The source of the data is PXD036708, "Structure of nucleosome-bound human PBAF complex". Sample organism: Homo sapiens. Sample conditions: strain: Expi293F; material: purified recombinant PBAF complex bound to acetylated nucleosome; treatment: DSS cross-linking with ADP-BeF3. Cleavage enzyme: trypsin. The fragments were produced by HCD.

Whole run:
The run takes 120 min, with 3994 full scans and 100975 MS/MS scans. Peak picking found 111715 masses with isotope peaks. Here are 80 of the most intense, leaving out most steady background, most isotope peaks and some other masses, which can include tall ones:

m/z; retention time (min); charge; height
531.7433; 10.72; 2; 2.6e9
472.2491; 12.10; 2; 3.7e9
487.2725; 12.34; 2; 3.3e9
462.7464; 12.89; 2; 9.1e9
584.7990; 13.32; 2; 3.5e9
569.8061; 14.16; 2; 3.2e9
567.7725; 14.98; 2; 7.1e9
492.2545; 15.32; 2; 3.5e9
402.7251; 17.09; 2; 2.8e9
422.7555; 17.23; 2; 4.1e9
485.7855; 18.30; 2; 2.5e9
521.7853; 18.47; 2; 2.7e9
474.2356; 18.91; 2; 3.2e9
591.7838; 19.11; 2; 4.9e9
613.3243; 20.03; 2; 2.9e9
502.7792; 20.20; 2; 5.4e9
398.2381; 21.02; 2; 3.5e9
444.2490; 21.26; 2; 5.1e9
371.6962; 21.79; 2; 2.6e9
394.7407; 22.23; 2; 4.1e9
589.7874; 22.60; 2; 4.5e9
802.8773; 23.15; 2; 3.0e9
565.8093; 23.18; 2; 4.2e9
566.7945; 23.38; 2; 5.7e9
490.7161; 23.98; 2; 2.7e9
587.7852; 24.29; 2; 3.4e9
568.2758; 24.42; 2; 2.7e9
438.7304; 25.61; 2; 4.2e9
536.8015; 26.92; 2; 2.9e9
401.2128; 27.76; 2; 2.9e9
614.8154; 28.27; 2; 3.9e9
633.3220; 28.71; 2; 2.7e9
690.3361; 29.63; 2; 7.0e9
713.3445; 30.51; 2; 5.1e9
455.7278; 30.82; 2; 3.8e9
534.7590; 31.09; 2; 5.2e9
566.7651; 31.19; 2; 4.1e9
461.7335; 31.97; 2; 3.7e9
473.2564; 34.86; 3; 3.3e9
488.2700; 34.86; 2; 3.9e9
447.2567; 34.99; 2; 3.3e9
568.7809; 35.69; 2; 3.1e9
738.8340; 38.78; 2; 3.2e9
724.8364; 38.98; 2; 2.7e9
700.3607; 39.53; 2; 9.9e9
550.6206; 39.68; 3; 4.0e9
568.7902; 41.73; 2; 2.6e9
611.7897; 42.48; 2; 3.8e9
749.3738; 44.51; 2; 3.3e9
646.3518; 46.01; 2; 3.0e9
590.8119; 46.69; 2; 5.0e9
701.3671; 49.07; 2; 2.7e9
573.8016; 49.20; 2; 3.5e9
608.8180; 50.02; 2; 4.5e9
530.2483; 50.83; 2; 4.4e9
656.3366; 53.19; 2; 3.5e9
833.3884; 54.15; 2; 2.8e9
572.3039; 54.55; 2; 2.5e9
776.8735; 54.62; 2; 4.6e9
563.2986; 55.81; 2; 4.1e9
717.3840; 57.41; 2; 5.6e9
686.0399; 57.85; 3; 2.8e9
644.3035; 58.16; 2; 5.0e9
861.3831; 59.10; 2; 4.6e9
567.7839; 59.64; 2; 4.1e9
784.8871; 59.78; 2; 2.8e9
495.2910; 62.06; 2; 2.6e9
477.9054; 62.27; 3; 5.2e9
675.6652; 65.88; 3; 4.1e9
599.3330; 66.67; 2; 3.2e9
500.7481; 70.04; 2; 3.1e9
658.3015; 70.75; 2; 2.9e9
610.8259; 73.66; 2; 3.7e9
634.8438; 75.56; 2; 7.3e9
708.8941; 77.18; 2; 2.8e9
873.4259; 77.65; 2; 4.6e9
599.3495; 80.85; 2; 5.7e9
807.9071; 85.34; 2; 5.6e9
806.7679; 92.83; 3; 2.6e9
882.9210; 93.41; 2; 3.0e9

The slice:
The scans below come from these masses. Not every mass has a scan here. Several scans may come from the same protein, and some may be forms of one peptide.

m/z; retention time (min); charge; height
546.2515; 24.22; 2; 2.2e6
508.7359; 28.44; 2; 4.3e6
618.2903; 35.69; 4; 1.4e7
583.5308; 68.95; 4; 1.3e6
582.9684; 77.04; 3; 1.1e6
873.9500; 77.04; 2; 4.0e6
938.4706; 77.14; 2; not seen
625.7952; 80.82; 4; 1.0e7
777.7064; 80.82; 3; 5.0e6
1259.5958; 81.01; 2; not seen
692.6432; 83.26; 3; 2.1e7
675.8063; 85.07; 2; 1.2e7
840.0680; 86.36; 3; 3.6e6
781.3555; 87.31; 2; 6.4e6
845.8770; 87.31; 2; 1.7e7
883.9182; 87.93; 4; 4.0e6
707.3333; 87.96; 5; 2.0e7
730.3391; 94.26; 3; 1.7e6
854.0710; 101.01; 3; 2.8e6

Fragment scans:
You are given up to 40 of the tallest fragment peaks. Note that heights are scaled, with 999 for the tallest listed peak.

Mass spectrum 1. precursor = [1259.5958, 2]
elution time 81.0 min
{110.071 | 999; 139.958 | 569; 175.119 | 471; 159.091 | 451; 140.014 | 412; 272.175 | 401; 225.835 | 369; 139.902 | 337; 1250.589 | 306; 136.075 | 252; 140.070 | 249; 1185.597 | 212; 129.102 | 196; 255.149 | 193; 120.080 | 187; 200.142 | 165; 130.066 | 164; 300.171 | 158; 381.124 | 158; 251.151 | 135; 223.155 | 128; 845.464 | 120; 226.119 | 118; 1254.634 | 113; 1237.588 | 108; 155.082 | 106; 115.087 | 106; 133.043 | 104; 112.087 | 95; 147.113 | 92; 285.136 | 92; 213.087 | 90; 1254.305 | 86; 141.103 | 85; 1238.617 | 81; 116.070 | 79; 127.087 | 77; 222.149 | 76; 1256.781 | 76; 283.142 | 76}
Best hit: WLYGC[+57.0215]WFYRPNETFHLATR at M+1 (uncertain, 60%)
From: Protein polybromo-1 (PBRM1, Q86U86), if the peptide is right
Fragment assignments:
{110.071 | 999 = imm(H); 139.958 | 569 = unknown; 175.119 | 471 = y_1; 159.091 | 451 = imm(W); 140.014 | 412 = unknown; 272.175 | 401 = a_2; 225.835 | 369 = unknown; 139.902 | 337 = unknown; 1250.589 | 306 = p-NH3++; 136.075 | 252 = imm(Y); 140.070 | 249 = unknown; 1185.597 | 212 = y_10; 129.102 | 196 = unknown; 255.149 | 193 = unknown; 120.080 | 187 = imm(F); 200.142 | 165 = unknown; 130.066 | 164 = unknown; 300.171 | 158 = b_2; 381.124 | 158 = internal-YGC[+57.0215]; 251.151 | 135 = internal-HL; 223.155 | 128 = internal-HL-CO; 845.464 | 120 = y_7; 226.119 | 118 = unknown; 1254.634 | 113 = unknown; 1237.588 | 108 = unknown; 155.082 | 106 = unknown; 115.087 | 106 = unknown; 133.043 | 104 = imm(C(cam)); 112.087 | 95 = imm(R-NH3); 147.113 | 92 = unknown; 285.136 | 92 = internal-FH; 213.087 | 90 = unknown; 1254.305 | 86 = unknown; 141.103 | 85 = unknown; 1238.617 | 81 = unknown; 116.070 | 79 = unknown; 127.087 | 77 = unknown; 222.149 | 76 = unknown; 1256.781 | 76 = unknown; 283.142 | 76 = unknown}

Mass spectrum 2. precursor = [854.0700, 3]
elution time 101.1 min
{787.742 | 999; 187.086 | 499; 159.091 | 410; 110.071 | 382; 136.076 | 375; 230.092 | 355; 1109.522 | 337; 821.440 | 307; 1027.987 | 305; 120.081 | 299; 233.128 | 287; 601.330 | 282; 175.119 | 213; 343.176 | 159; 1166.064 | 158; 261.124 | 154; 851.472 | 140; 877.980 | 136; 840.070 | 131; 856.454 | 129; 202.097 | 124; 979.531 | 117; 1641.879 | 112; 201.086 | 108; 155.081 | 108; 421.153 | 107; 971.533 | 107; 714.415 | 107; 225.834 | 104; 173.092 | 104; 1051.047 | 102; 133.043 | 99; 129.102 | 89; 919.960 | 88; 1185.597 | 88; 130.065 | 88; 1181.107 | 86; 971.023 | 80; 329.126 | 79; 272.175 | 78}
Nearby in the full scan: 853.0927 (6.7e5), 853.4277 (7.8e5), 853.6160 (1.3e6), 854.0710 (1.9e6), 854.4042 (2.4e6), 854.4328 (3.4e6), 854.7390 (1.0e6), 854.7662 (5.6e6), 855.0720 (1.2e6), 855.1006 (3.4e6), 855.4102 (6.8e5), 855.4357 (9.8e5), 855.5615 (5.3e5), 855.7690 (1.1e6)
Best hit: [+43.0058]-WLYGC[+57.0215]WFYRPNETFHLATR (uncertain, 40%)
From: Protein polybromo-1 (PBRM1, Q86U86), if the peptide is right
Fragment assignments:
{787.742 | 999 = unknown; 187.086 | 499 = unknown; 159.091 | 410 = imm(W); 110.071 | 382 = imm(H); 136.076 | 375 = imm(Y); 230.092 | 355 = b_1; 1109.522 | 337 = y_17++; 821.440 | 307 = unknown; 1027.987 | 305 = y_16++; 120.081 | 299 = imm(F); 233.128 | 287 = unknown; 601.330 | 282 = unknown; 175.119 | 213 = y_1; 343.176 | 159 = b_2; 1166.064 | 158 = y_18++; 261.124 | 154 = unknown; 851.472 | 140 = unknown; 877.980 | 136 = unknown; 840.070 | 131 = unknown; 856.454 | 129 = unknown; 202.097 | 124 = a_1; 979.531 | 117 = unknown; 1641.879 | 112 = unknown; 201.086 | 108 = unknown; 155.081 | 108 = unknown; 421.153 | 107 = unknown; 971.533 | 107 = unknown; 714.415 | 107 = unknown; 225.834 | 104 = unknown; 173.092 | 104 = unknown; 1051.047 | 102 = unknown; 133.043 | 99 = imm(C(cam)); 129.102 | 89 = unknown; 919.960 | 88 = unknown; 1185.597 | 88 = y_10; 130.065 | 88 = unknown; 1181.107 | 86 = unknown; 971.023 | 80 = unknown; 329.126 | 79 = unknown; 272.175 | 78 = unknown}

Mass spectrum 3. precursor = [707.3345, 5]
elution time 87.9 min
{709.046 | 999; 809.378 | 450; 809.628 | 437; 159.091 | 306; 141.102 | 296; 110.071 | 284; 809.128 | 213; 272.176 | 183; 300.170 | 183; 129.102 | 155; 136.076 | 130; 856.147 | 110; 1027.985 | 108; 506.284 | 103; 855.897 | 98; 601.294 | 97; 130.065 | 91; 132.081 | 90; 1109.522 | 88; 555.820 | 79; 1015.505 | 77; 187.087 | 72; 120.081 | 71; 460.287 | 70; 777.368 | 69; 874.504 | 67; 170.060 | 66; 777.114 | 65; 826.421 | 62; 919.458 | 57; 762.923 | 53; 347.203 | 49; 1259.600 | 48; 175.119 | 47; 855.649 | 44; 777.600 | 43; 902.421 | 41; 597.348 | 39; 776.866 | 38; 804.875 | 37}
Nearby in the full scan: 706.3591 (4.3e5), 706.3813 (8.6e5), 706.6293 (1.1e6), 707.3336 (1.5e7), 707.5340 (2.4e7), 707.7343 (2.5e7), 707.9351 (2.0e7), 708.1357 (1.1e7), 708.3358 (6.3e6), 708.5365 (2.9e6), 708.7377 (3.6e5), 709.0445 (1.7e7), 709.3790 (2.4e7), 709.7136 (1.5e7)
Best hit: LWEDSAGEKWLYGC[+57.0215]WFYRPNETFHLATR (probable, 90%)
From: Protein polybromo-1 (PBRM1, Q86U86)
Fragment assignments:
{709.046 | 999 = unknown; 809.378 | 450 = unknown; 809.628 | 437 = unknown; 159.091 | 306 = imm(W); 141.102 | 296 = unknown; 110.071 | 284 = imm(H); 809.128 | 213 = unknown; 272.176 | 183 = a_2; 300.170 | 183 = b_2; 129.102 | 155 = unknown; 136.076 | 130 = imm(Y); 856.147 | 110 = unknown; 1027.985 | 108 = y_16++; 506.284 | 103 = unknown; 855.897 | 98 = unknown; 601.294 | 97 = unknown; 130.065 | 91 = unknown; 132.081 | 90 = unknown; 1109.522 | 88 = y_17++; 555.820 | 79 = unknown; 1015.505 | 77 = unknown; 187.087 | 72 = unknown; 120.081 | 71 = imm(F); 460.287 | 70 = y_4; 777.368 | 69 = unknown; 874.504 | 67 = unknown; 170.060 | 66 = unknown; 777.114 | 65 = unknown; 826.421 | 62 = y_13++; 919.458 | 57 = y_14++; 762.923 | 53 = unknown; 347.203 | 49 = y_3; 1259.600 | 48 = unknown; 175.119 | 47 = y_1; 855.649 | 44 = unknown; 777.600 | 43 = unknown; 902.421 | 41 = unknown; 597.348 | 39 = y_5; 776.866 | 38 = unknown; 804.875 | 37 = unknown}

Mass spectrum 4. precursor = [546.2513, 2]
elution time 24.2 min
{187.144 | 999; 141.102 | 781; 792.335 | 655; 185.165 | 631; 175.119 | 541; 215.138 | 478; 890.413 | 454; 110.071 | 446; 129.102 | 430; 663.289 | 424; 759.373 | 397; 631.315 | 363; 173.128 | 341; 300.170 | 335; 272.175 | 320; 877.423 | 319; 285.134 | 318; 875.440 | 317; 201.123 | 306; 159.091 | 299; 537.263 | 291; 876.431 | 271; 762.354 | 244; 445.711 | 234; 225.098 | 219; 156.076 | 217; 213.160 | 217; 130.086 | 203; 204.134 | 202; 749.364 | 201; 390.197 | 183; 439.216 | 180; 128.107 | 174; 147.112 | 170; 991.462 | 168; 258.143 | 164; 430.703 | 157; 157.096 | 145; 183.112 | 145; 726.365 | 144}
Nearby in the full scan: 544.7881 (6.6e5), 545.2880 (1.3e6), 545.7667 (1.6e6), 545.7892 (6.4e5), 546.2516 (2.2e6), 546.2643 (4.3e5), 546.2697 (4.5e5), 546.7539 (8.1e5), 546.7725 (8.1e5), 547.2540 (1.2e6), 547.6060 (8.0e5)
Best hit: LWEDSAGE[+57.0215]K (uncertain, 55%) / LWED[+57.0215]SAGEK (outside chance, 10%)
Same sequence; the site is what is uncertain.
From: Protein polybromo-1 (PBRM1, Q86U86), if the peptide is right
Fragment assignments, taking the likeliest candidate:
{187.144 | 999 = unknown; 141.102 | 781 = unknown; 792.335 | 655 = y_7; 185.165 | 631 = unknown; 175.119 | 541 = unknown; 215.138 | 478 = unknown; 890.413 | 454 = unknown; 110.071 | 446 = unknown; 129.102 | 430 = y_1-H2O; 663.289 | 424 = y_6; 759.373 | 397 = unknown; 631.315 | 363 = unknown; 173.128 | 341 = unknown; 300.170 | 335 = b_2; 272.175 | 320 = a_2; 877.423 | 319 = unknown; 285.134 | 318 = unknown; 875.440 | 317 = unknown; 201.123 | 306 = unknown; 159.091 | 299 = imm(W); 537.263 | 291 = unknown; 876.431 | 271 = unknown; 762.354 | 244 = unknown; 445.711 | 234 = unknown; 225.098 | 219 = unknown; 156.076 | 217 = unknown; 213.160 | 217 = unknown; 130.086 | 203 = y_1-NH3; 204.134 | 202 = unknown; 749.364 | 201 = unknown; 390.197 | 183 = y_3; 439.216 | 180 = unknown; 128.107 | 174 = unknown; 147.112 | 170 = y_1; 991.462 | 168 = unknown; 258.143 | 164 = unknown; 430.703 | 157 = unknown; 157.096 | 145 = unknown; 183.112 | 145 = unknown; 726.365 | 144 = unknown}

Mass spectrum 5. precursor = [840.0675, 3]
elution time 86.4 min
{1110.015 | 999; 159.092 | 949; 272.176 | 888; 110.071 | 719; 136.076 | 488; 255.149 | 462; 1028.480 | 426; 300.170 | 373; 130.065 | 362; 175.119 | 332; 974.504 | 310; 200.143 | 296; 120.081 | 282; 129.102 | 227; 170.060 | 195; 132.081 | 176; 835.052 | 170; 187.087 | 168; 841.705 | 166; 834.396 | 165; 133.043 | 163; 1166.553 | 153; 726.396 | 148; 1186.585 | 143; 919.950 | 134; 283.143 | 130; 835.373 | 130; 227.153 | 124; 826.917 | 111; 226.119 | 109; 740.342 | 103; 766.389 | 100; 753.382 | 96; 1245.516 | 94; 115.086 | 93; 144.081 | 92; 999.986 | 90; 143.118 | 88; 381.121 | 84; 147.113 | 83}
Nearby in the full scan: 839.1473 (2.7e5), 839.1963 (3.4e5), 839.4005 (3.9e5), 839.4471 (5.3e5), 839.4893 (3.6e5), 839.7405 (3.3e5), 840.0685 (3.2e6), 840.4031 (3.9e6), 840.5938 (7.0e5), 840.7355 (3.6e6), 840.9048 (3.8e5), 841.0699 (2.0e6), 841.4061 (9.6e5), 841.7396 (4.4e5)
Best hit: WLYGC[+57.0215]WFYRPN[+0.9840]ETFHLATR (probable, 90%)
From: Protein polybromo-1 (PBRM1, Q86U86)
Fragment assignments:
{1110.015 | 999 = y_17++; 159.092 | 949 = imm(W); 272.176 | 888 = a_2; 110.071 | 719 = imm(H); 136.076 | 488 = imm(Y); 255.149 | 462 = unknown; 1028.480 | 426 = y_16++; 300.170 | 373 = b_2; 130.065 | 362 = unknown; 175.119 | 332 = y_1; 974.504 | 310 = y_8; 200.143 | 296 = unknown; 120.081 | 282 = imm(F); 129.102 | 227 = unknown; 170.060 | 195 = unknown; 132.081 | 176 = unknown; 835.052 | 170 = unknown; 187.087 | 168 = unknown; 841.705 | 166 = unknown; 834.396 | 165 = p-NH3+++; 133.043 | 163 = imm(C(cam)); 1166.553 | 153 = y_18++; 726.396 | 148 = y_6-H2O; 1186.585 | 143 = y_10; 919.950 | 134 = y_14++; 283.143 | 130 = unknown; 835.373 | 130 = unknown; 227.153 | 124 = unknown; 826.917 | 111 = y_13++; 226.119 | 109 = unknown; 740.342 | 103 = y_17+++; 766.389 | 100 = unknown; 753.382 | 96 = y_12++; 1245.516 | 94 = unknown; 115.086 | 93 = unknown; 144.081 | 92 = unknown; 999.986 | 90 = unknown; 143.118 | 88 = unknown; 381.121 | 84 = internal-YGC[+57.0215]; 147.113 | 83 = unknown}

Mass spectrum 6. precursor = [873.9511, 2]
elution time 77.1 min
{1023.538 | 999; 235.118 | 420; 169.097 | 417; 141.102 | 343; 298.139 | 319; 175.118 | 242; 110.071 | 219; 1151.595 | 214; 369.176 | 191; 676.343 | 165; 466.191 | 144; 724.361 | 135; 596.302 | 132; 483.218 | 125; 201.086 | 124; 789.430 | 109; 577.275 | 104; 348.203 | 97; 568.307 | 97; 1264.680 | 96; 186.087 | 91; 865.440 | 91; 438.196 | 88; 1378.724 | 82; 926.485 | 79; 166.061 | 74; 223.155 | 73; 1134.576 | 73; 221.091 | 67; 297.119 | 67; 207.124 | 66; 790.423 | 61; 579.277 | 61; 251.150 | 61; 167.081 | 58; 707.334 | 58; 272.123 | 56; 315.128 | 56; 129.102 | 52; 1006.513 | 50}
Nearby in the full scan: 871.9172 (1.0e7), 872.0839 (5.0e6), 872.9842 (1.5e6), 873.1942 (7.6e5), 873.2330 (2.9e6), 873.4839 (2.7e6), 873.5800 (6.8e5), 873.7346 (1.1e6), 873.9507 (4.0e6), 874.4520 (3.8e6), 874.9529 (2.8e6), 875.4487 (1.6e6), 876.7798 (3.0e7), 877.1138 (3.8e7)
Best hit: PAEANLQPHIVC[+57.0215]IER (secure, 99%)
From: Protein polybromo-1 (PBRM1, Q86U86)
Fragment assignments:
{1023.538 | 999 = y_8; 235.118 | 420 = internal-PH; 169.097 | 417 = b_2; 141.102 | 343 = a_2; 298.139 | 319 = b_3; 175.118 | 242 = y_1; 110.071 | 219 = imm(H); 1151.595 | 214 = y_9; 369.176 | 191 = b_4; 676.343 | 165 = y_5; 466.191 | 144 = b_5-NH3; 724.361 | 135 = b_7; 596.302 | 132 = b_6; 483.218 | 125 = b_5; 201.086 | 124 = internal-AE; 789.430 | 109 = y_6; 577.275 | 104 = y_4; 348.203 | 97 = internal-PHI; 568.307 | 97 = a_6; 1264.680 | 96 = y_10; 186.087 | 91 = internal-AN; 865.440 | 91 = p-NH3++; 438.196 | 88 = unknown; 1378.724 | 82 = y_11; 926.485 | 79 = y_7; 166.061 | 74 = unknown; 223.155 | 73 = internal-HI-CO; 1134.576 | 73 = y_9-NH3; 221.091 | 67 = unknown; 297.119 | 67 = internal-EAN-H2O; 207.124 | 66 = internal-PH-CO; 790.423 | 61 = unknown; 579.277 | 61 = b_6-NH3; 251.150 | 61 = internal-HI; 167.081 | 58 = unknown; 707.334 | 58 = b_7-NH3; 272.123 | 56 = internal-AEA; 315.128 | 56 = internal-EAN; 129.102 | 52 = unknown; 1006.513 | 50 = y_8-NH3}

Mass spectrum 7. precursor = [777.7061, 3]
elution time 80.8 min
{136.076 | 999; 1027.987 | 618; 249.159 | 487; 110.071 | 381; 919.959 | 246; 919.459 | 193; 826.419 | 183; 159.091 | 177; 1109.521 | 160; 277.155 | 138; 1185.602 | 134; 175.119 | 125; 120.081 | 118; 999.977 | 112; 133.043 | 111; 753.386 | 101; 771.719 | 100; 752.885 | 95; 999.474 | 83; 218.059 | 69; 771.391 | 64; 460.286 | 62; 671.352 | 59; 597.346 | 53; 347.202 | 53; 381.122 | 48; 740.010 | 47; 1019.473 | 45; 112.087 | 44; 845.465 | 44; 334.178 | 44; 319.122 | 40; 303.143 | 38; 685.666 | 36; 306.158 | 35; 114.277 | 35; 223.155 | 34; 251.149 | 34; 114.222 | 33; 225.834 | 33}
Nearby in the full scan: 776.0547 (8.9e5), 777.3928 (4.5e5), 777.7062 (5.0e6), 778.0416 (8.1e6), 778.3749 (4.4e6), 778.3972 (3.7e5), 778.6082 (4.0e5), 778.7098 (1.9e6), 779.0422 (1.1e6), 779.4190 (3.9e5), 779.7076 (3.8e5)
Against scan 3, the neutral mass is about 1201.54 Da lighter. Recurring here: scan 3's y_1, y_3, y_4, y_5, y_13++, y_14++, y_16++ and y_17++.
Best hit: LYGC[+57.0215]WFYRPNETFHLATR (secure, 99%)
From: Protein polybromo-1 (PBRM1, Q86U86)
Fragment assignments:
{136.076 | 999 = imm(Y); 1027.987 | 618 = y_16++; 249.159 | 487 = a_2; 110.071 | 381 = imm(H); 919.959 | 246 = y_14++ isotope; 919.459 | 193 = y_14++; 826.419 | 183 = y_13++; 159.091 | 177 = imm(W); 1109.521 | 160 = y_17++; 277.155 | 138 = b_2; 1185.602 | 134 = y_10; 175.119 | 125 = y_1; 120.081 | 118 = imm(F); 999.977 | 112 = y_15++ isotope; 133.043 | 111 = imm(C(cam)); 753.386 | 101 = y_12++ isotope; 771.719 | 100 = unknown; 752.885 | 95 = y_12++; 999.474 | 83 = y_15++; 218.059 | 69 = internal-GC[+57.0215]; 771.391 | 64 = unknown; 460.286 | 62 = y_4; 671.352 | 59 = y_11++; 597.346 | 53 = y_5; 347.202 | 53 = y_3; 381.122 | 48 = internal-YGC[+57.0215]; 740.010 | 47 = y_17+++; 1019.473 | 45 = b_16-H2O++; 112.087 | 44 = imm(R-NH3); 845.465 | 44 = y_7; 334.178 | 44 = b_3; 319.122 | 40 = unknown; 303.143 | 38 = unknown; 685.666 | 36 = unknown; 306.158 | 35 = unknown; 114.277 | 35 = unknown; 223.155 | 34 = internal-HL-CO; 251.149 | 34 = internal-HL; 114.222 | 33 = unknown; 225.834 | 33 = unknown}

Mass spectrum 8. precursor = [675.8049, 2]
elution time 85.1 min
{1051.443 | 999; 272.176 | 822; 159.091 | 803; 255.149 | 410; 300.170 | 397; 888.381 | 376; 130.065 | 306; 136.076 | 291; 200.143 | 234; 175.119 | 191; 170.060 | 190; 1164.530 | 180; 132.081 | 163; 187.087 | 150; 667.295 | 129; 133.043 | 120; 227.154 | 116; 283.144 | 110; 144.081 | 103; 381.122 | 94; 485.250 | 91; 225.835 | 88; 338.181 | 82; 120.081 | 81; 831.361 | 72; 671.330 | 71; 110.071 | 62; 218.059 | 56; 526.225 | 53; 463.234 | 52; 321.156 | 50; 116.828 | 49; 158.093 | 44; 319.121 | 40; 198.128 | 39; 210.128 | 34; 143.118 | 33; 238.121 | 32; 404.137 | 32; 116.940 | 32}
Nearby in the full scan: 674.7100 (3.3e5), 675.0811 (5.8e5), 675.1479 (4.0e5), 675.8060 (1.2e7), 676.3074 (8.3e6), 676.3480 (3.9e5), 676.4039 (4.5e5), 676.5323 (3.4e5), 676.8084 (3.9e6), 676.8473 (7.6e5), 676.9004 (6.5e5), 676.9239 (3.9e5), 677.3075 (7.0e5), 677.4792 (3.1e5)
Relative to scan 5, this peptide measures about 1167.59 Da lighter. Recurring here: that scan's b_2 and y_1. Moved by the same mass, divided by the ion's charge: that scan's y_17++ to 526.225 (y_7++ here).
Best hit: WLYGC[+57.0215]WFYR (secure, 99%)
From: Protein polybromo-1 (PBRM1, Q86U86)
Fragment assignments:
{1051.443 | 999 = y_7; 272.176 | 822 = a_2; 159.091 | 803 = imm(W); 255.149 | 410 = unknown; 300.170 | 397 = b_2; 888.381 | 376 = y_6; 130.065 | 306 = unknown; 136.076 | 291 = imm(Y); 200.143 | 234 = unknown; 175.119 | 191 = y_1; 170.060 | 190 = unknown; 1164.530 | 180 = y_8; 132.081 | 163 = unknown; 187.087 | 150 = unknown; 667.295 | 129 = p-NH3++; 133.043 | 120 = imm(C(cam)); 227.154 | 116 = unknown; 283.144 | 110 = unknown; 144.081 | 103 = unknown; 381.122 | 94 = internal-YGC[+57.0215]; 485.250 | 91 = y_3; 225.835 | 88 = unknown; 338.181 | 82 = y_2; 120.081 | 81 = imm(F); 831.361 | 72 = y_5; 671.330 | 71 = y_4; 110.071 | 62 = unknown; 218.059 | 56 = internal-GC[+57.0215]; 526.225 | 53 = y_7++; 463.234 | 52 = b_3; 321.156 | 50 = y_2-NH3; 116.828 | 49 = unknown; 158.093 | 44 = y_1-NH3; 319.121 | 40 = unknown; 198.128 | 39 = unknown; 210.128 | 34 = unknown; 143.118 | 33 = unknown; 238.121 | 32 = unknown; 404.137 | 32 = internal-GC[+57.0215]W; 116.940 | 32 = unknown}

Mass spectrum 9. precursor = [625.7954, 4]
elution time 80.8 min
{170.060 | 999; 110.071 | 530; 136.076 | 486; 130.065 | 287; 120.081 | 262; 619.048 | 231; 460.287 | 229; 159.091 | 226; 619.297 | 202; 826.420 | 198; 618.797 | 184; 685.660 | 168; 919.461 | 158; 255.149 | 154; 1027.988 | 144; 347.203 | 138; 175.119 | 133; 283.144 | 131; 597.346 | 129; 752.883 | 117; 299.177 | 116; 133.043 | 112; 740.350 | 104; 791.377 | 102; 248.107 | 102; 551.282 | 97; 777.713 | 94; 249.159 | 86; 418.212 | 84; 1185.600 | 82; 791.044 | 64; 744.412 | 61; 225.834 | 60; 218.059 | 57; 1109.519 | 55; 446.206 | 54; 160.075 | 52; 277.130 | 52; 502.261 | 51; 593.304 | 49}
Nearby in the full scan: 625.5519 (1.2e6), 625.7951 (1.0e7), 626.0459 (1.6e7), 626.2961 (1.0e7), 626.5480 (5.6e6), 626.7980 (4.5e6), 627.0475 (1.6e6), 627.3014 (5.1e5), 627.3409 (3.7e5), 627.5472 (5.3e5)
Best hit: unidentified

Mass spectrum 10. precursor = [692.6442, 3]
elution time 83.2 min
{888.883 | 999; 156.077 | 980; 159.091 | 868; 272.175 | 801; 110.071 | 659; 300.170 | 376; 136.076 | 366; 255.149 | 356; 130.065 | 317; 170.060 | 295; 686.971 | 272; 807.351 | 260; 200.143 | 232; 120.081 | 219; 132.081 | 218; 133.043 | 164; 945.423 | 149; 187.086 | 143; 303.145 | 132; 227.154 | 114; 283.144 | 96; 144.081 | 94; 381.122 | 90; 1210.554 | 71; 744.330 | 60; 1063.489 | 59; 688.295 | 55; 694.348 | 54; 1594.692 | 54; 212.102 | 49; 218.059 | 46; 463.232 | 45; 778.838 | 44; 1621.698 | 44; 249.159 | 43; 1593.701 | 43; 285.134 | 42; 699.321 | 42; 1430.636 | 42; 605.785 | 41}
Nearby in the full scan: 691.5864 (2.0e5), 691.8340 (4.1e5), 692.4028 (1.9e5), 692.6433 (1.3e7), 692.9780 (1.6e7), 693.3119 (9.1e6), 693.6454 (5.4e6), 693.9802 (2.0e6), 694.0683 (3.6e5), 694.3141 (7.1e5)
Compared with scan 8, this peptide measures about 725.32 Da heavier. Recurring here: that scan's b_2 and b_3. Shifted by that mass, divided by the ion's charge: that scan's y_2 to 1063.489 (y_8 here), y_3 to 1210.554 (y_9 here), y_7++ to 888.883 (y_13++ here).
Best hit: WLYGC[+57.0215]WFYRPNETFH (secure, 99%)
From: Protein polybromo-1 (PBRM1, Q86U86)
Fragment assignments:
{888.883 | 999 = y_13++; 156.077 | 980 = y_1; 159.091 | 868 = imm(W); 272.175 | 801 = a_2; 110.071 | 659 = imm(H); 300.170 | 376 = b_2; 136.076 | 366 = imm(Y); 255.149 | 356 = unknown; 130.065 | 317 = unknown; 170.060 | 295 = unknown; 686.971 | 272 = p-NH3+++; 807.351 | 260 = y_12++; 200.143 | 232 = unknown; 120.081 | 219 = imm(F); 132.081 | 218 = unknown; 133.043 | 164 = imm(C(cam)); 945.423 | 149 = y_14++; 187.086 | 143 = unknown; 303.145 | 132 = y_2; 227.154 | 114 = unknown; 283.144 | 96 = unknown; 144.081 | 94 = unknown; 381.122 | 90 = internal-YGC[+57.0215]; 1210.554 | 71 = y_9; 744.330 | 60 = y_6; 1063.489 | 59 = y_8; 688.295 | 55 = unknown; 694.348 | 54 = unknown; 1594.692 | 54 = unknown; 212.102 | 49 = internal-PN; 218.059 | 46 = internal-GC[+57.0215]; 463.232 | 45 = b_3; 778.838 | 44 = y_11++; 1621.698 | 44 = unknown; 249.159 | 43 = unknown; 1593.701 | 43 = unknown; 285.134 | 42 = y_2-H2O; 699.321 | 42 = unknown; 1430.636 | 42 = unknown; 605.785 | 41 = y_9++}

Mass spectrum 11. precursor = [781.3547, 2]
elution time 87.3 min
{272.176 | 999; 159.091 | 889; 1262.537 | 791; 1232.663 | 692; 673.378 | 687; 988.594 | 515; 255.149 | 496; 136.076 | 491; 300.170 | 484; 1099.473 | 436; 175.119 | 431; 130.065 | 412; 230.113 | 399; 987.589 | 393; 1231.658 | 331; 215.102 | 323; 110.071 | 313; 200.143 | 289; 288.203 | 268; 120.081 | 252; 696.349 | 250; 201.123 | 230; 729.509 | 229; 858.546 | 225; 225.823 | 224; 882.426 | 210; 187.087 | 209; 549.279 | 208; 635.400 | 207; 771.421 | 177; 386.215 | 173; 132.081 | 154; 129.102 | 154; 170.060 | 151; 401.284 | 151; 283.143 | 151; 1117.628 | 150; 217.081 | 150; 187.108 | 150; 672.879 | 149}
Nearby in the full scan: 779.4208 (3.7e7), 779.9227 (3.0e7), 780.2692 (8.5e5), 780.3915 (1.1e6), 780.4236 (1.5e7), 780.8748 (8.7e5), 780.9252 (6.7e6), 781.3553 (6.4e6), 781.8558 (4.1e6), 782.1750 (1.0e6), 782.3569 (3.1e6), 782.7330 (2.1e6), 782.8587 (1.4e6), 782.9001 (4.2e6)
Relative to scan 8, the neutral mass is about 211.10 Da heavier. Recurring here: scan 8's b_2. Moved by the same mass: that scan's y_1 to 386.215 (y_3 here), y_2 to 549.279 (y_4 here), y_3 to 696.349 (y_5 here), y_4 to 882.426 (y_6 here), y_6 to 1099.473 (y_8 here).
Best hit: WLYGC[+57.0215]WFYRPN (secure, 99%)
From: Protein polybromo-1 (PBRM1, Q86U86)
Fragment assignments:
{272.176 | 999 = a_2; 159.091 | 889 = imm(W); 1262.537 | 791 = y_9; 1232.663 | 692 = unknown; 673.378 | 687 = unknown; 988.594 | 515 = unknown; 255.149 | 496 = unknown; 136.076 | 491 = imm(Y); 300.170 | 484 = b_2; 1099.473 | 436 = y_8; 175.119 | 431 = unknown; 130.065 | 412 = unknown; 230.113 | 399 = y_2; 987.589 | 393 = unknown; 1231.658 | 331 = unknown; 215.102 | 323 = unknown; 110.071 | 313 = unknown; 200.143 | 289 = unknown; 288.203 | 268 = unknown; 120.081 | 252 = imm(F); 696.349 | 250 = y_5; 201.123 | 230 = unknown; 729.509 | 229 = unknown; 858.546 | 225 = unknown; 225.823 | 224 = unknown; 882.426 | 210 = y_6; 187.087 | 209 = unknown; 549.279 | 208 = y_4; 635.400 | 207 = unknown; 771.421 | 177 = unknown; 386.215 | 173 = y_3; 132.081 | 154 = unknown; 129.102 | 154 = unknown; 170.060 | 151 = unknown; 401.284 | 151 = unknown; 283.143 | 151 = unknown; 1117.628 | 150 = unknown; 217.081 | 150 = unknown; 187.108 | 150 = unknown; 672.879 | 149 = unknown}

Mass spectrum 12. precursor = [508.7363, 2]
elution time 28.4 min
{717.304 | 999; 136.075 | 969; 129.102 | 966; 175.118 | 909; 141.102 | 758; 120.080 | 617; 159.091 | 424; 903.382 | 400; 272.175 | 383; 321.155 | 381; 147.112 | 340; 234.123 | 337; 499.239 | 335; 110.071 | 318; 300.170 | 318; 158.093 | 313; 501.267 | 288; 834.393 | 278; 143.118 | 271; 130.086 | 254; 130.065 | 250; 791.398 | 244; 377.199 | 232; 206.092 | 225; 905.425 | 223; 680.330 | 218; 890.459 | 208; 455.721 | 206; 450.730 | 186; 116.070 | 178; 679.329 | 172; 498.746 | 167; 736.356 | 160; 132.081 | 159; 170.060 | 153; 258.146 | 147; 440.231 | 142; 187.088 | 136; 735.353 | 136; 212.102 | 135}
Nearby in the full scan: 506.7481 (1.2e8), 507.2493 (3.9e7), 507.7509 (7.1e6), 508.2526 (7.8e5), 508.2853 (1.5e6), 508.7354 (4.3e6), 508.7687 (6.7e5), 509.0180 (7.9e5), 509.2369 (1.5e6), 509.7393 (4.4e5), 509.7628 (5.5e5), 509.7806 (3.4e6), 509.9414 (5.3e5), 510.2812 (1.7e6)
Best hit: LWED[-18.0106]SAGEK (outside chance, 15%) / LWEDS[-18.0106]AGEK (outside chance, 10%) / LWE[-18.0106]DSAGEK (outside chance, 5%) / LWEDSAGE[-18.0106]K (outside chance, 5%)
Same sequence; the site is what is uncertain.
From: Protein polybromo-1 (PBRM1, Q86U86), if the peptide is right
Fragment assignments, taking the likeliest candidate:
{717.304 | 999 = y_7; 136.075 | 969 = unknown; 129.102 | 966 = y_1-H2O; 175.118 | 909 = unknown; 141.102 | 758 = unknown; 120.080 | 617 = unknown; 159.091 | 424 = imm(W); 903.382 | 400 = y_8; 272.175 | 383 = a_2; 321.155 | 381 = unknown; 147.112 | 340 = y_1; 234.123 | 337 = unknown; 499.239 | 335 = unknown; 110.071 | 318 = unknown; 300.170 | 318 = b_2; 158.093 | 313 = unknown; 501.267 | 288 = unknown; 834.393 | 278 = unknown; 143.118 | 271 = unknown; 130.086 | 254 = y_1-NH3; 130.065 | 250 = unknown; 791.398 | 244 = unknown; 377.199 | 232 = unknown; 206.092 | 225 = unknown; 905.425 | 223 = unknown; 680.330 | 218 = unknown; 890.459 | 208 = unknown; 455.721 | 206 = unknown; 450.730 | 186 = unknown; 116.070 | 178 = unknown; 679.329 | 172 = unknown; 498.746 | 167 = unknown; 736.356 | 160 = unknown; 132.081 | 159 = unknown; 170.060 | 153 = unknown; 258.146 | 147 = y_2-H2O; 440.231 | 142 = unknown; 187.088 | 136 = unknown; 735.353 | 136 = unknown; 212.102 | 135 = unknown}

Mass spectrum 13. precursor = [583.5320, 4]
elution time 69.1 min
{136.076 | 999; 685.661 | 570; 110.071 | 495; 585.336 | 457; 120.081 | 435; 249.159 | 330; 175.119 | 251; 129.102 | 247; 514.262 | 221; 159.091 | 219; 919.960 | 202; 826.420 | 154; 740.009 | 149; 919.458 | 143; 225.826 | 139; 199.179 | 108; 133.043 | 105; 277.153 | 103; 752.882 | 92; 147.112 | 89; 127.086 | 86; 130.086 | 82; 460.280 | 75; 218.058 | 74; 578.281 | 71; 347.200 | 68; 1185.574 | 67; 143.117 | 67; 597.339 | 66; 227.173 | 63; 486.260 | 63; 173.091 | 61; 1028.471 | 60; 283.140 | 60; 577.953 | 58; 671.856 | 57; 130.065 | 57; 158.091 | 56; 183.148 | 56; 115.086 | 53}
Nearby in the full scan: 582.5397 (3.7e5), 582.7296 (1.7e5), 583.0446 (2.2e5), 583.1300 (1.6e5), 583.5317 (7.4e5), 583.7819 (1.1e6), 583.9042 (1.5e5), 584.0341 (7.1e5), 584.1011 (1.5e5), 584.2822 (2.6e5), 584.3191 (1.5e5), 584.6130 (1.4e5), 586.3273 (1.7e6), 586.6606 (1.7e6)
The same neutral mass as scan 7, at another charge, but 12 min earlier. The peaks in common include scan 7's y_1, y_3, y_4, y_5, y_12++, y_13++, y_14++ and y_17+++.
Best hit: LYGC[+57.0215]WFYRPNETFHLATR (secure, 99%)
From: Protein polybromo-1 (PBRM1, Q86U86)
Fragment assignments:
{136.076 | 999 = imm(Y); 685.661 | 570 = y_16+++; 110.071 | 495 = imm(H); 585.336 | 457 = unknown; 120.081 | 435 = imm(F); 249.159 | 330 = a_2; 175.119 | 251 = y_1; 129.102 | 247 = unknown; 514.262 | 221 = unknown; 159.091 | 219 = imm(W); 919.960 | 202 = y_14++ isotope; 826.420 | 154 = y_13++; 740.009 | 149 = y_17+++; 919.458 | 143 = y_14++; 225.826 | 139 = unknown; 199.179 | 108 = unknown; 133.043 | 105 = imm(C(cam)); 277.153 | 103 = b_2; 752.882 | 92 = y_12++; 147.112 | 89 = unknown; 127.086 | 86 = unknown; 130.086 | 82 = unknown; 460.280 | 75 = y_4; 218.058 | 74 = internal-GC[+57.0215]; 578.281 | 71 = unknown; 347.200 | 68 = y_3; 1185.574 | 67 = y_10; 143.117 | 67 = unknown; 597.339 | 66 = y_5; 227.173 | 63 = unknown; 486.260 | 63 = unknown; 173.091 | 61 = internal-AT; 1028.471 | 60 = b_16++; 283.140 | 60 = unknown; 577.953 | 58 = unknown; 671.856 | 57 = unknown; 130.065 | 57 = unknown; 158.091 | 56 = y_1-NH3; 183.148 | 56 = unknown; 115.086 | 53 = unknown}

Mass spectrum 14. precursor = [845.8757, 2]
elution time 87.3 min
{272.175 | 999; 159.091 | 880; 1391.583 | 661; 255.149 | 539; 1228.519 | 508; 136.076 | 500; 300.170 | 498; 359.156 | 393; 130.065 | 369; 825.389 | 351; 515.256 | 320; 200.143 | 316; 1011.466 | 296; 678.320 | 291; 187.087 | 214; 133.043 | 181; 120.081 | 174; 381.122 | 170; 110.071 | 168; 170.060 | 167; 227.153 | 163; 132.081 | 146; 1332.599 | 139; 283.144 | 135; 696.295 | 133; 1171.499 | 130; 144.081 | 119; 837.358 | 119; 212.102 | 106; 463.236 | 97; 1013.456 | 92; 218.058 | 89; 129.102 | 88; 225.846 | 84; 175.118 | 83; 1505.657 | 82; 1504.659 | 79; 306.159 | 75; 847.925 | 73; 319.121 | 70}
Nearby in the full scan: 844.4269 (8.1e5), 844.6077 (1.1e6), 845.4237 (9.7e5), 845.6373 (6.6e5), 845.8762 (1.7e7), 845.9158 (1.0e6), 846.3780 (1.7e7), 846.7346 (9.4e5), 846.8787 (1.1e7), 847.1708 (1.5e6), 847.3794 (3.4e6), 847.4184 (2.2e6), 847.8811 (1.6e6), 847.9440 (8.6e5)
Against scan 11, this peptide measures about 129.04 Da heavier. The two peak together, so the shorter may have broken off the longer in the ion source. Shared peaks include that scan's b_2. Shifted by that mass: that scan's y_2 to 359.156 (y_3 here), y_3 to 515.256 (y_4 here), y_4 to 678.320 (y_5 here), y_5 to 825.389 (y_6 here), y_6 to 1011.466 (y_7 here).
Best hit: WLYGC[+57.0215]WFYRPNE (secure, 99%)
From: Protein polybromo-1 (PBRM1, Q86U86)
Fragment assignments:
{272.175 | 999 = a_2; 159.091 | 880 = imm(W); 1391.583 | 661 = y_10; 255.149 | 539 = unknown; 1228.519 | 508 = y_9; 136.076 | 500 = imm(Y); 300.170 | 498 = b_2; 359.156 | 393 = y_3; 130.065 | 369 = unknown; 825.389 | 351 = y_6; 515.256 | 320 = y_4; 200.143 | 316 = unknown; 1011.466 | 296 = y_7; 678.320 | 291 = y_5; 187.087 | 214 = unknown; 133.043 | 181 = imm(C(cam)); 120.081 | 174 = imm(F); 381.122 | 170 = internal-YGC[+57.0215]; 110.071 | 168 = unknown; 170.060 | 167 = unknown; 227.153 | 163 = unknown; 132.081 | 146 = unknown; 1332.599 | 139 = b_9; 283.144 | 135 = unknown; 696.295 | 133 = y_10++; 1171.499 | 130 = y_8; 144.081 | 119 = unknown; 837.358 | 119 = p-NH3++; 212.102 | 106 = internal-PN; 463.236 | 97 = b_3; 1013.456 | 92 = unknown; 218.058 | 89 = internal-GC[+57.0215]; 129.102 | 88 = unknown; 225.846 | 84 = unknown; 175.118 | 83 = unknown; 1505.657 | 82 = y_11 isotope; 1504.659 | 79 = y_11; 306.159 | 75 = unknown; 847.925 | 73 = unknown; 319.121 | 70 = unknown}

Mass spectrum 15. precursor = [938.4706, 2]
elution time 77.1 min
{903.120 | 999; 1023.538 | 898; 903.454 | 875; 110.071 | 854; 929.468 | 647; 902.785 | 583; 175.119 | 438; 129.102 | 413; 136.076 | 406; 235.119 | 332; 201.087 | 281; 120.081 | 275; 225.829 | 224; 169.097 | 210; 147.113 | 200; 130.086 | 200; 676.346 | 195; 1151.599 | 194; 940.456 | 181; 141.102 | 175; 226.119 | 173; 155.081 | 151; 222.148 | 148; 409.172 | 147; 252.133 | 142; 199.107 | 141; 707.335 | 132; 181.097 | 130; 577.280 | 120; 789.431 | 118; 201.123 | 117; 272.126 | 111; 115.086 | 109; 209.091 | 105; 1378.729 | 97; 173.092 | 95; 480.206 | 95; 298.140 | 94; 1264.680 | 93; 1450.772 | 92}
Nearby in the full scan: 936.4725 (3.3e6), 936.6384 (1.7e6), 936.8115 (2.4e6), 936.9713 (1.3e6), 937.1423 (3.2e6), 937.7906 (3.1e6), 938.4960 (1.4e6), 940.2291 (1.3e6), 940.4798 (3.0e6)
Against scan 6, the neutral mass is about 129.04 Da heavier. The peaks in common include that scan's y_1, y_4, y_5, y_6, y_8, y_9, y_10 and y_11. Shifted by that mass: that scan's b_2 to 298.140 (b_3 here).
Best hit: EPAEANLQPHIVC[+57.0215]IER (secure, 99%)
From: Protein polybromo-1 (PBRM1, Q86U86)
Fragment assignments:
{903.120 | 999 = unknown; 1023.538 | 898 = y_8; 903.454 | 875 = unknown; 110.071 | 854 = imm(H); 929.468 | 647 = p-H2O++; 902.785 | 583 = unknown; 175.119 | 438 = y_1; 129.102 | 413 = unknown; 136.076 | 406 = unknown; 235.119 | 332 = unknown; 201.087 | 281 = unknown; 120.081 | 275 = unknown; 225.829 | 224 = unknown; 169.097 | 210 = unknown; 147.113 | 200 = unknown; 130.086 | 200 = unknown; 676.346 | 195 = y_5; 1151.599 | 194 = y_9; 940.456 | 181 = unknown; 141.102 | 175 = unknown; 226.119 | 173 = unknown; 155.081 | 151 = unknown; 222.148 | 148 = unknown; 409.172 | 147 = b_4-H2O; 252.133 | 142 = unknown; 199.107 | 141 = a_2; 707.335 | 132 = b_7-H2O; 181.097 | 130 = unknown; 577.280 | 120 = y_4; 789.431 | 118 = y_6; 201.123 | 117 = unknown; 272.126 | 111 = internal-AEA; 115.086 | 109 = unknown; 209.091 | 105 = b_2-H2O; 1378.729 | 97 = y_11; 173.092 | 95 = unknown; 480.206 | 95 = b_5-H2O; 298.140 | 94 = b_3; 1264.680 | 93 = y_10; 1450.772 | 92 = unknown}

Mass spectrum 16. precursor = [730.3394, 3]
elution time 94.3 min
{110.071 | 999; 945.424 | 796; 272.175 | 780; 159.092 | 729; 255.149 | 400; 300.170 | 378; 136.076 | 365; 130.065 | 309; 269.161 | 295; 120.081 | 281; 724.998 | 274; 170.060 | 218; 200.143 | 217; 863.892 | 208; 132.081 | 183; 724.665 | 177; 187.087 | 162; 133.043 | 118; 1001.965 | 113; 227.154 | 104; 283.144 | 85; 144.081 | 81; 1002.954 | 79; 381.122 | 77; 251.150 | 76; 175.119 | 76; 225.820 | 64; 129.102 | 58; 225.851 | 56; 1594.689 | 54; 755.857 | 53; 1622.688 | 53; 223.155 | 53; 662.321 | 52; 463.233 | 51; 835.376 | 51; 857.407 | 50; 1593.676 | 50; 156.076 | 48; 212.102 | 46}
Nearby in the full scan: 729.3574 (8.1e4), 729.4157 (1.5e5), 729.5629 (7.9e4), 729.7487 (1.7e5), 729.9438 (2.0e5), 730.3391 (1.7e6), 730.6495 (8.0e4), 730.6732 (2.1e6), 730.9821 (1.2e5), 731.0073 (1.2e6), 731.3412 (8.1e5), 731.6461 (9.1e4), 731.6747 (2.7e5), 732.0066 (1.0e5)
Compared with scan 10, this peptide measures about 113.09 Da heavier. Recurring here: scan 10's b_2 and b_3. Shifted by that mass, divided by the ion's charge: that scan's y_1 to 269.161 (y_2 here), y_6 to 857.407 (y_7 here), y_9++ to 662.321 (y_10++ here), y_11++ to 835.376 (y_12++ here), y_12++ to 863.892 (y_13++ here).
Best hit: WLYGC[+57.0215]WFYRPNETFHL (probable, 90%)
From: Protein polybromo-1 (PBRM1, Q86U86)
Fragment assignments:
{110.071 | 999 = imm(H); 945.424 | 796 = y_14++; 272.175 | 780 = a_2; 159.092 | 729 = imm(W); 255.149 | 400 = unknown; 300.170 | 378 = b_2; 136.076 | 365 = imm(Y); 130.065 | 309 = unknown; 269.161 | 295 = y_2; 120.081 | 281 = imm(F); 724.998 | 274 = p-NH3+++ isotope; 170.060 | 218 = unknown; 200.143 | 217 = unknown; 863.892 | 208 = y_13++; 132.081 | 183 = unknown; 724.665 | 177 = p-NH3+++; 187.087 | 162 = unknown; 133.043 | 118 = imm(C(cam)); 1001.965 | 113 = y_15++; 227.154 | 104 = unknown; 283.144 | 85 = unknown; 144.081 | 81 = unknown; 1002.954 | 79 = unknown; 381.122 | 77 = internal-YGC[+57.0215]; 251.150 | 76 = y_2-H2O; 175.119 | 76 = unknown; 225.820 | 64 = unknown; 129.102 | 58 = unknown; 225.851 | 56 = unknown; 1594.689 | 54 = unknown; 755.857 | 53 = unknown; 1622.688 | 53 = unknown; 223.155 | 53 = unknown; 662.321 | 52 = y_10++; 463.233 | 51 = b_3; 835.376 | 51 = y_12++; 857.407 | 50 = y_7; 1593.676 | 50 = unknown; 156.076 | 48 = unknown; 212.102 | 46 = internal-PN}

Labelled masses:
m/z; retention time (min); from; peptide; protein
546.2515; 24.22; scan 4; LWEDSAGE[+57.0215]K (uncertain); PBRM1, if the peptide is right
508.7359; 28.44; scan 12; LWED[-18.0106]SAGEK (only a guess); PBRM1, if the peptide is right
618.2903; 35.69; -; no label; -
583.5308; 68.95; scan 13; LYGC[+57.0215]WFYRPNETFHLATR; PBRM1
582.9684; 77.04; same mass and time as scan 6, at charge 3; PAEANLQPHIVC[+57.0215]IER; PBRM1
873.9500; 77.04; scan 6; PAEANLQPHIVC[+57.0215]IER; PBRM1
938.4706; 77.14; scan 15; EPAEANLQPHIVC[+57.0215]IER; PBRM1
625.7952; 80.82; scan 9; no label; -
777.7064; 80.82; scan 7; LYGC[+57.0215]WFYRPNETFHLATR; PBRM1
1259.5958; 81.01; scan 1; WLYGC[+57.0215]WFYRPNETFHLATR at M+1 (uncertain); PBRM1, if the peptide is right
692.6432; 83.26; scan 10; WLYGC[+57.0215]WFYRPNETFH; PBRM1
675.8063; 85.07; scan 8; WLYGC[+57.0215]WFYR; PBRM1
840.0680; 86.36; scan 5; WLYGC[+57.0215]WFYRPN[+0.9840]ETFHLATR; PBRM1
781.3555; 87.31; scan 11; WLYGC[+57.0215]WFYRPN; PBRM1
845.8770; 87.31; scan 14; WLYGC[+57.0215]WFYRPNE; PBRM1
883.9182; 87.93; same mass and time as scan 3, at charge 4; LWEDSAGEKWLYGC[+57.0215]WFYRPNETFHLATR; PBRM1
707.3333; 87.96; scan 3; LWEDSAGEKWLYGC[+57.0215]WFYRPNETFHLATR; PBRM1
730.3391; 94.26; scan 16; WLYGC[+57.0215]WFYRPNETFHL; PBRM1
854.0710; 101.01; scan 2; [+43.0058]-WLYGC[+57.0215]WFYRPNETFHLATR (only a guess); PBRM1, if the peptide is right

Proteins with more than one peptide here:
- Scans 3, 5, 6, 7, 8, 10, 11, 13, 14, 15 and 16: 10 peptides of Protein polybromo-1 (PBRM1, Q86U86). These scans cover residues 967-1010 of its 1689 residues. Scans 1, 2, 4 and 12 may belong here too.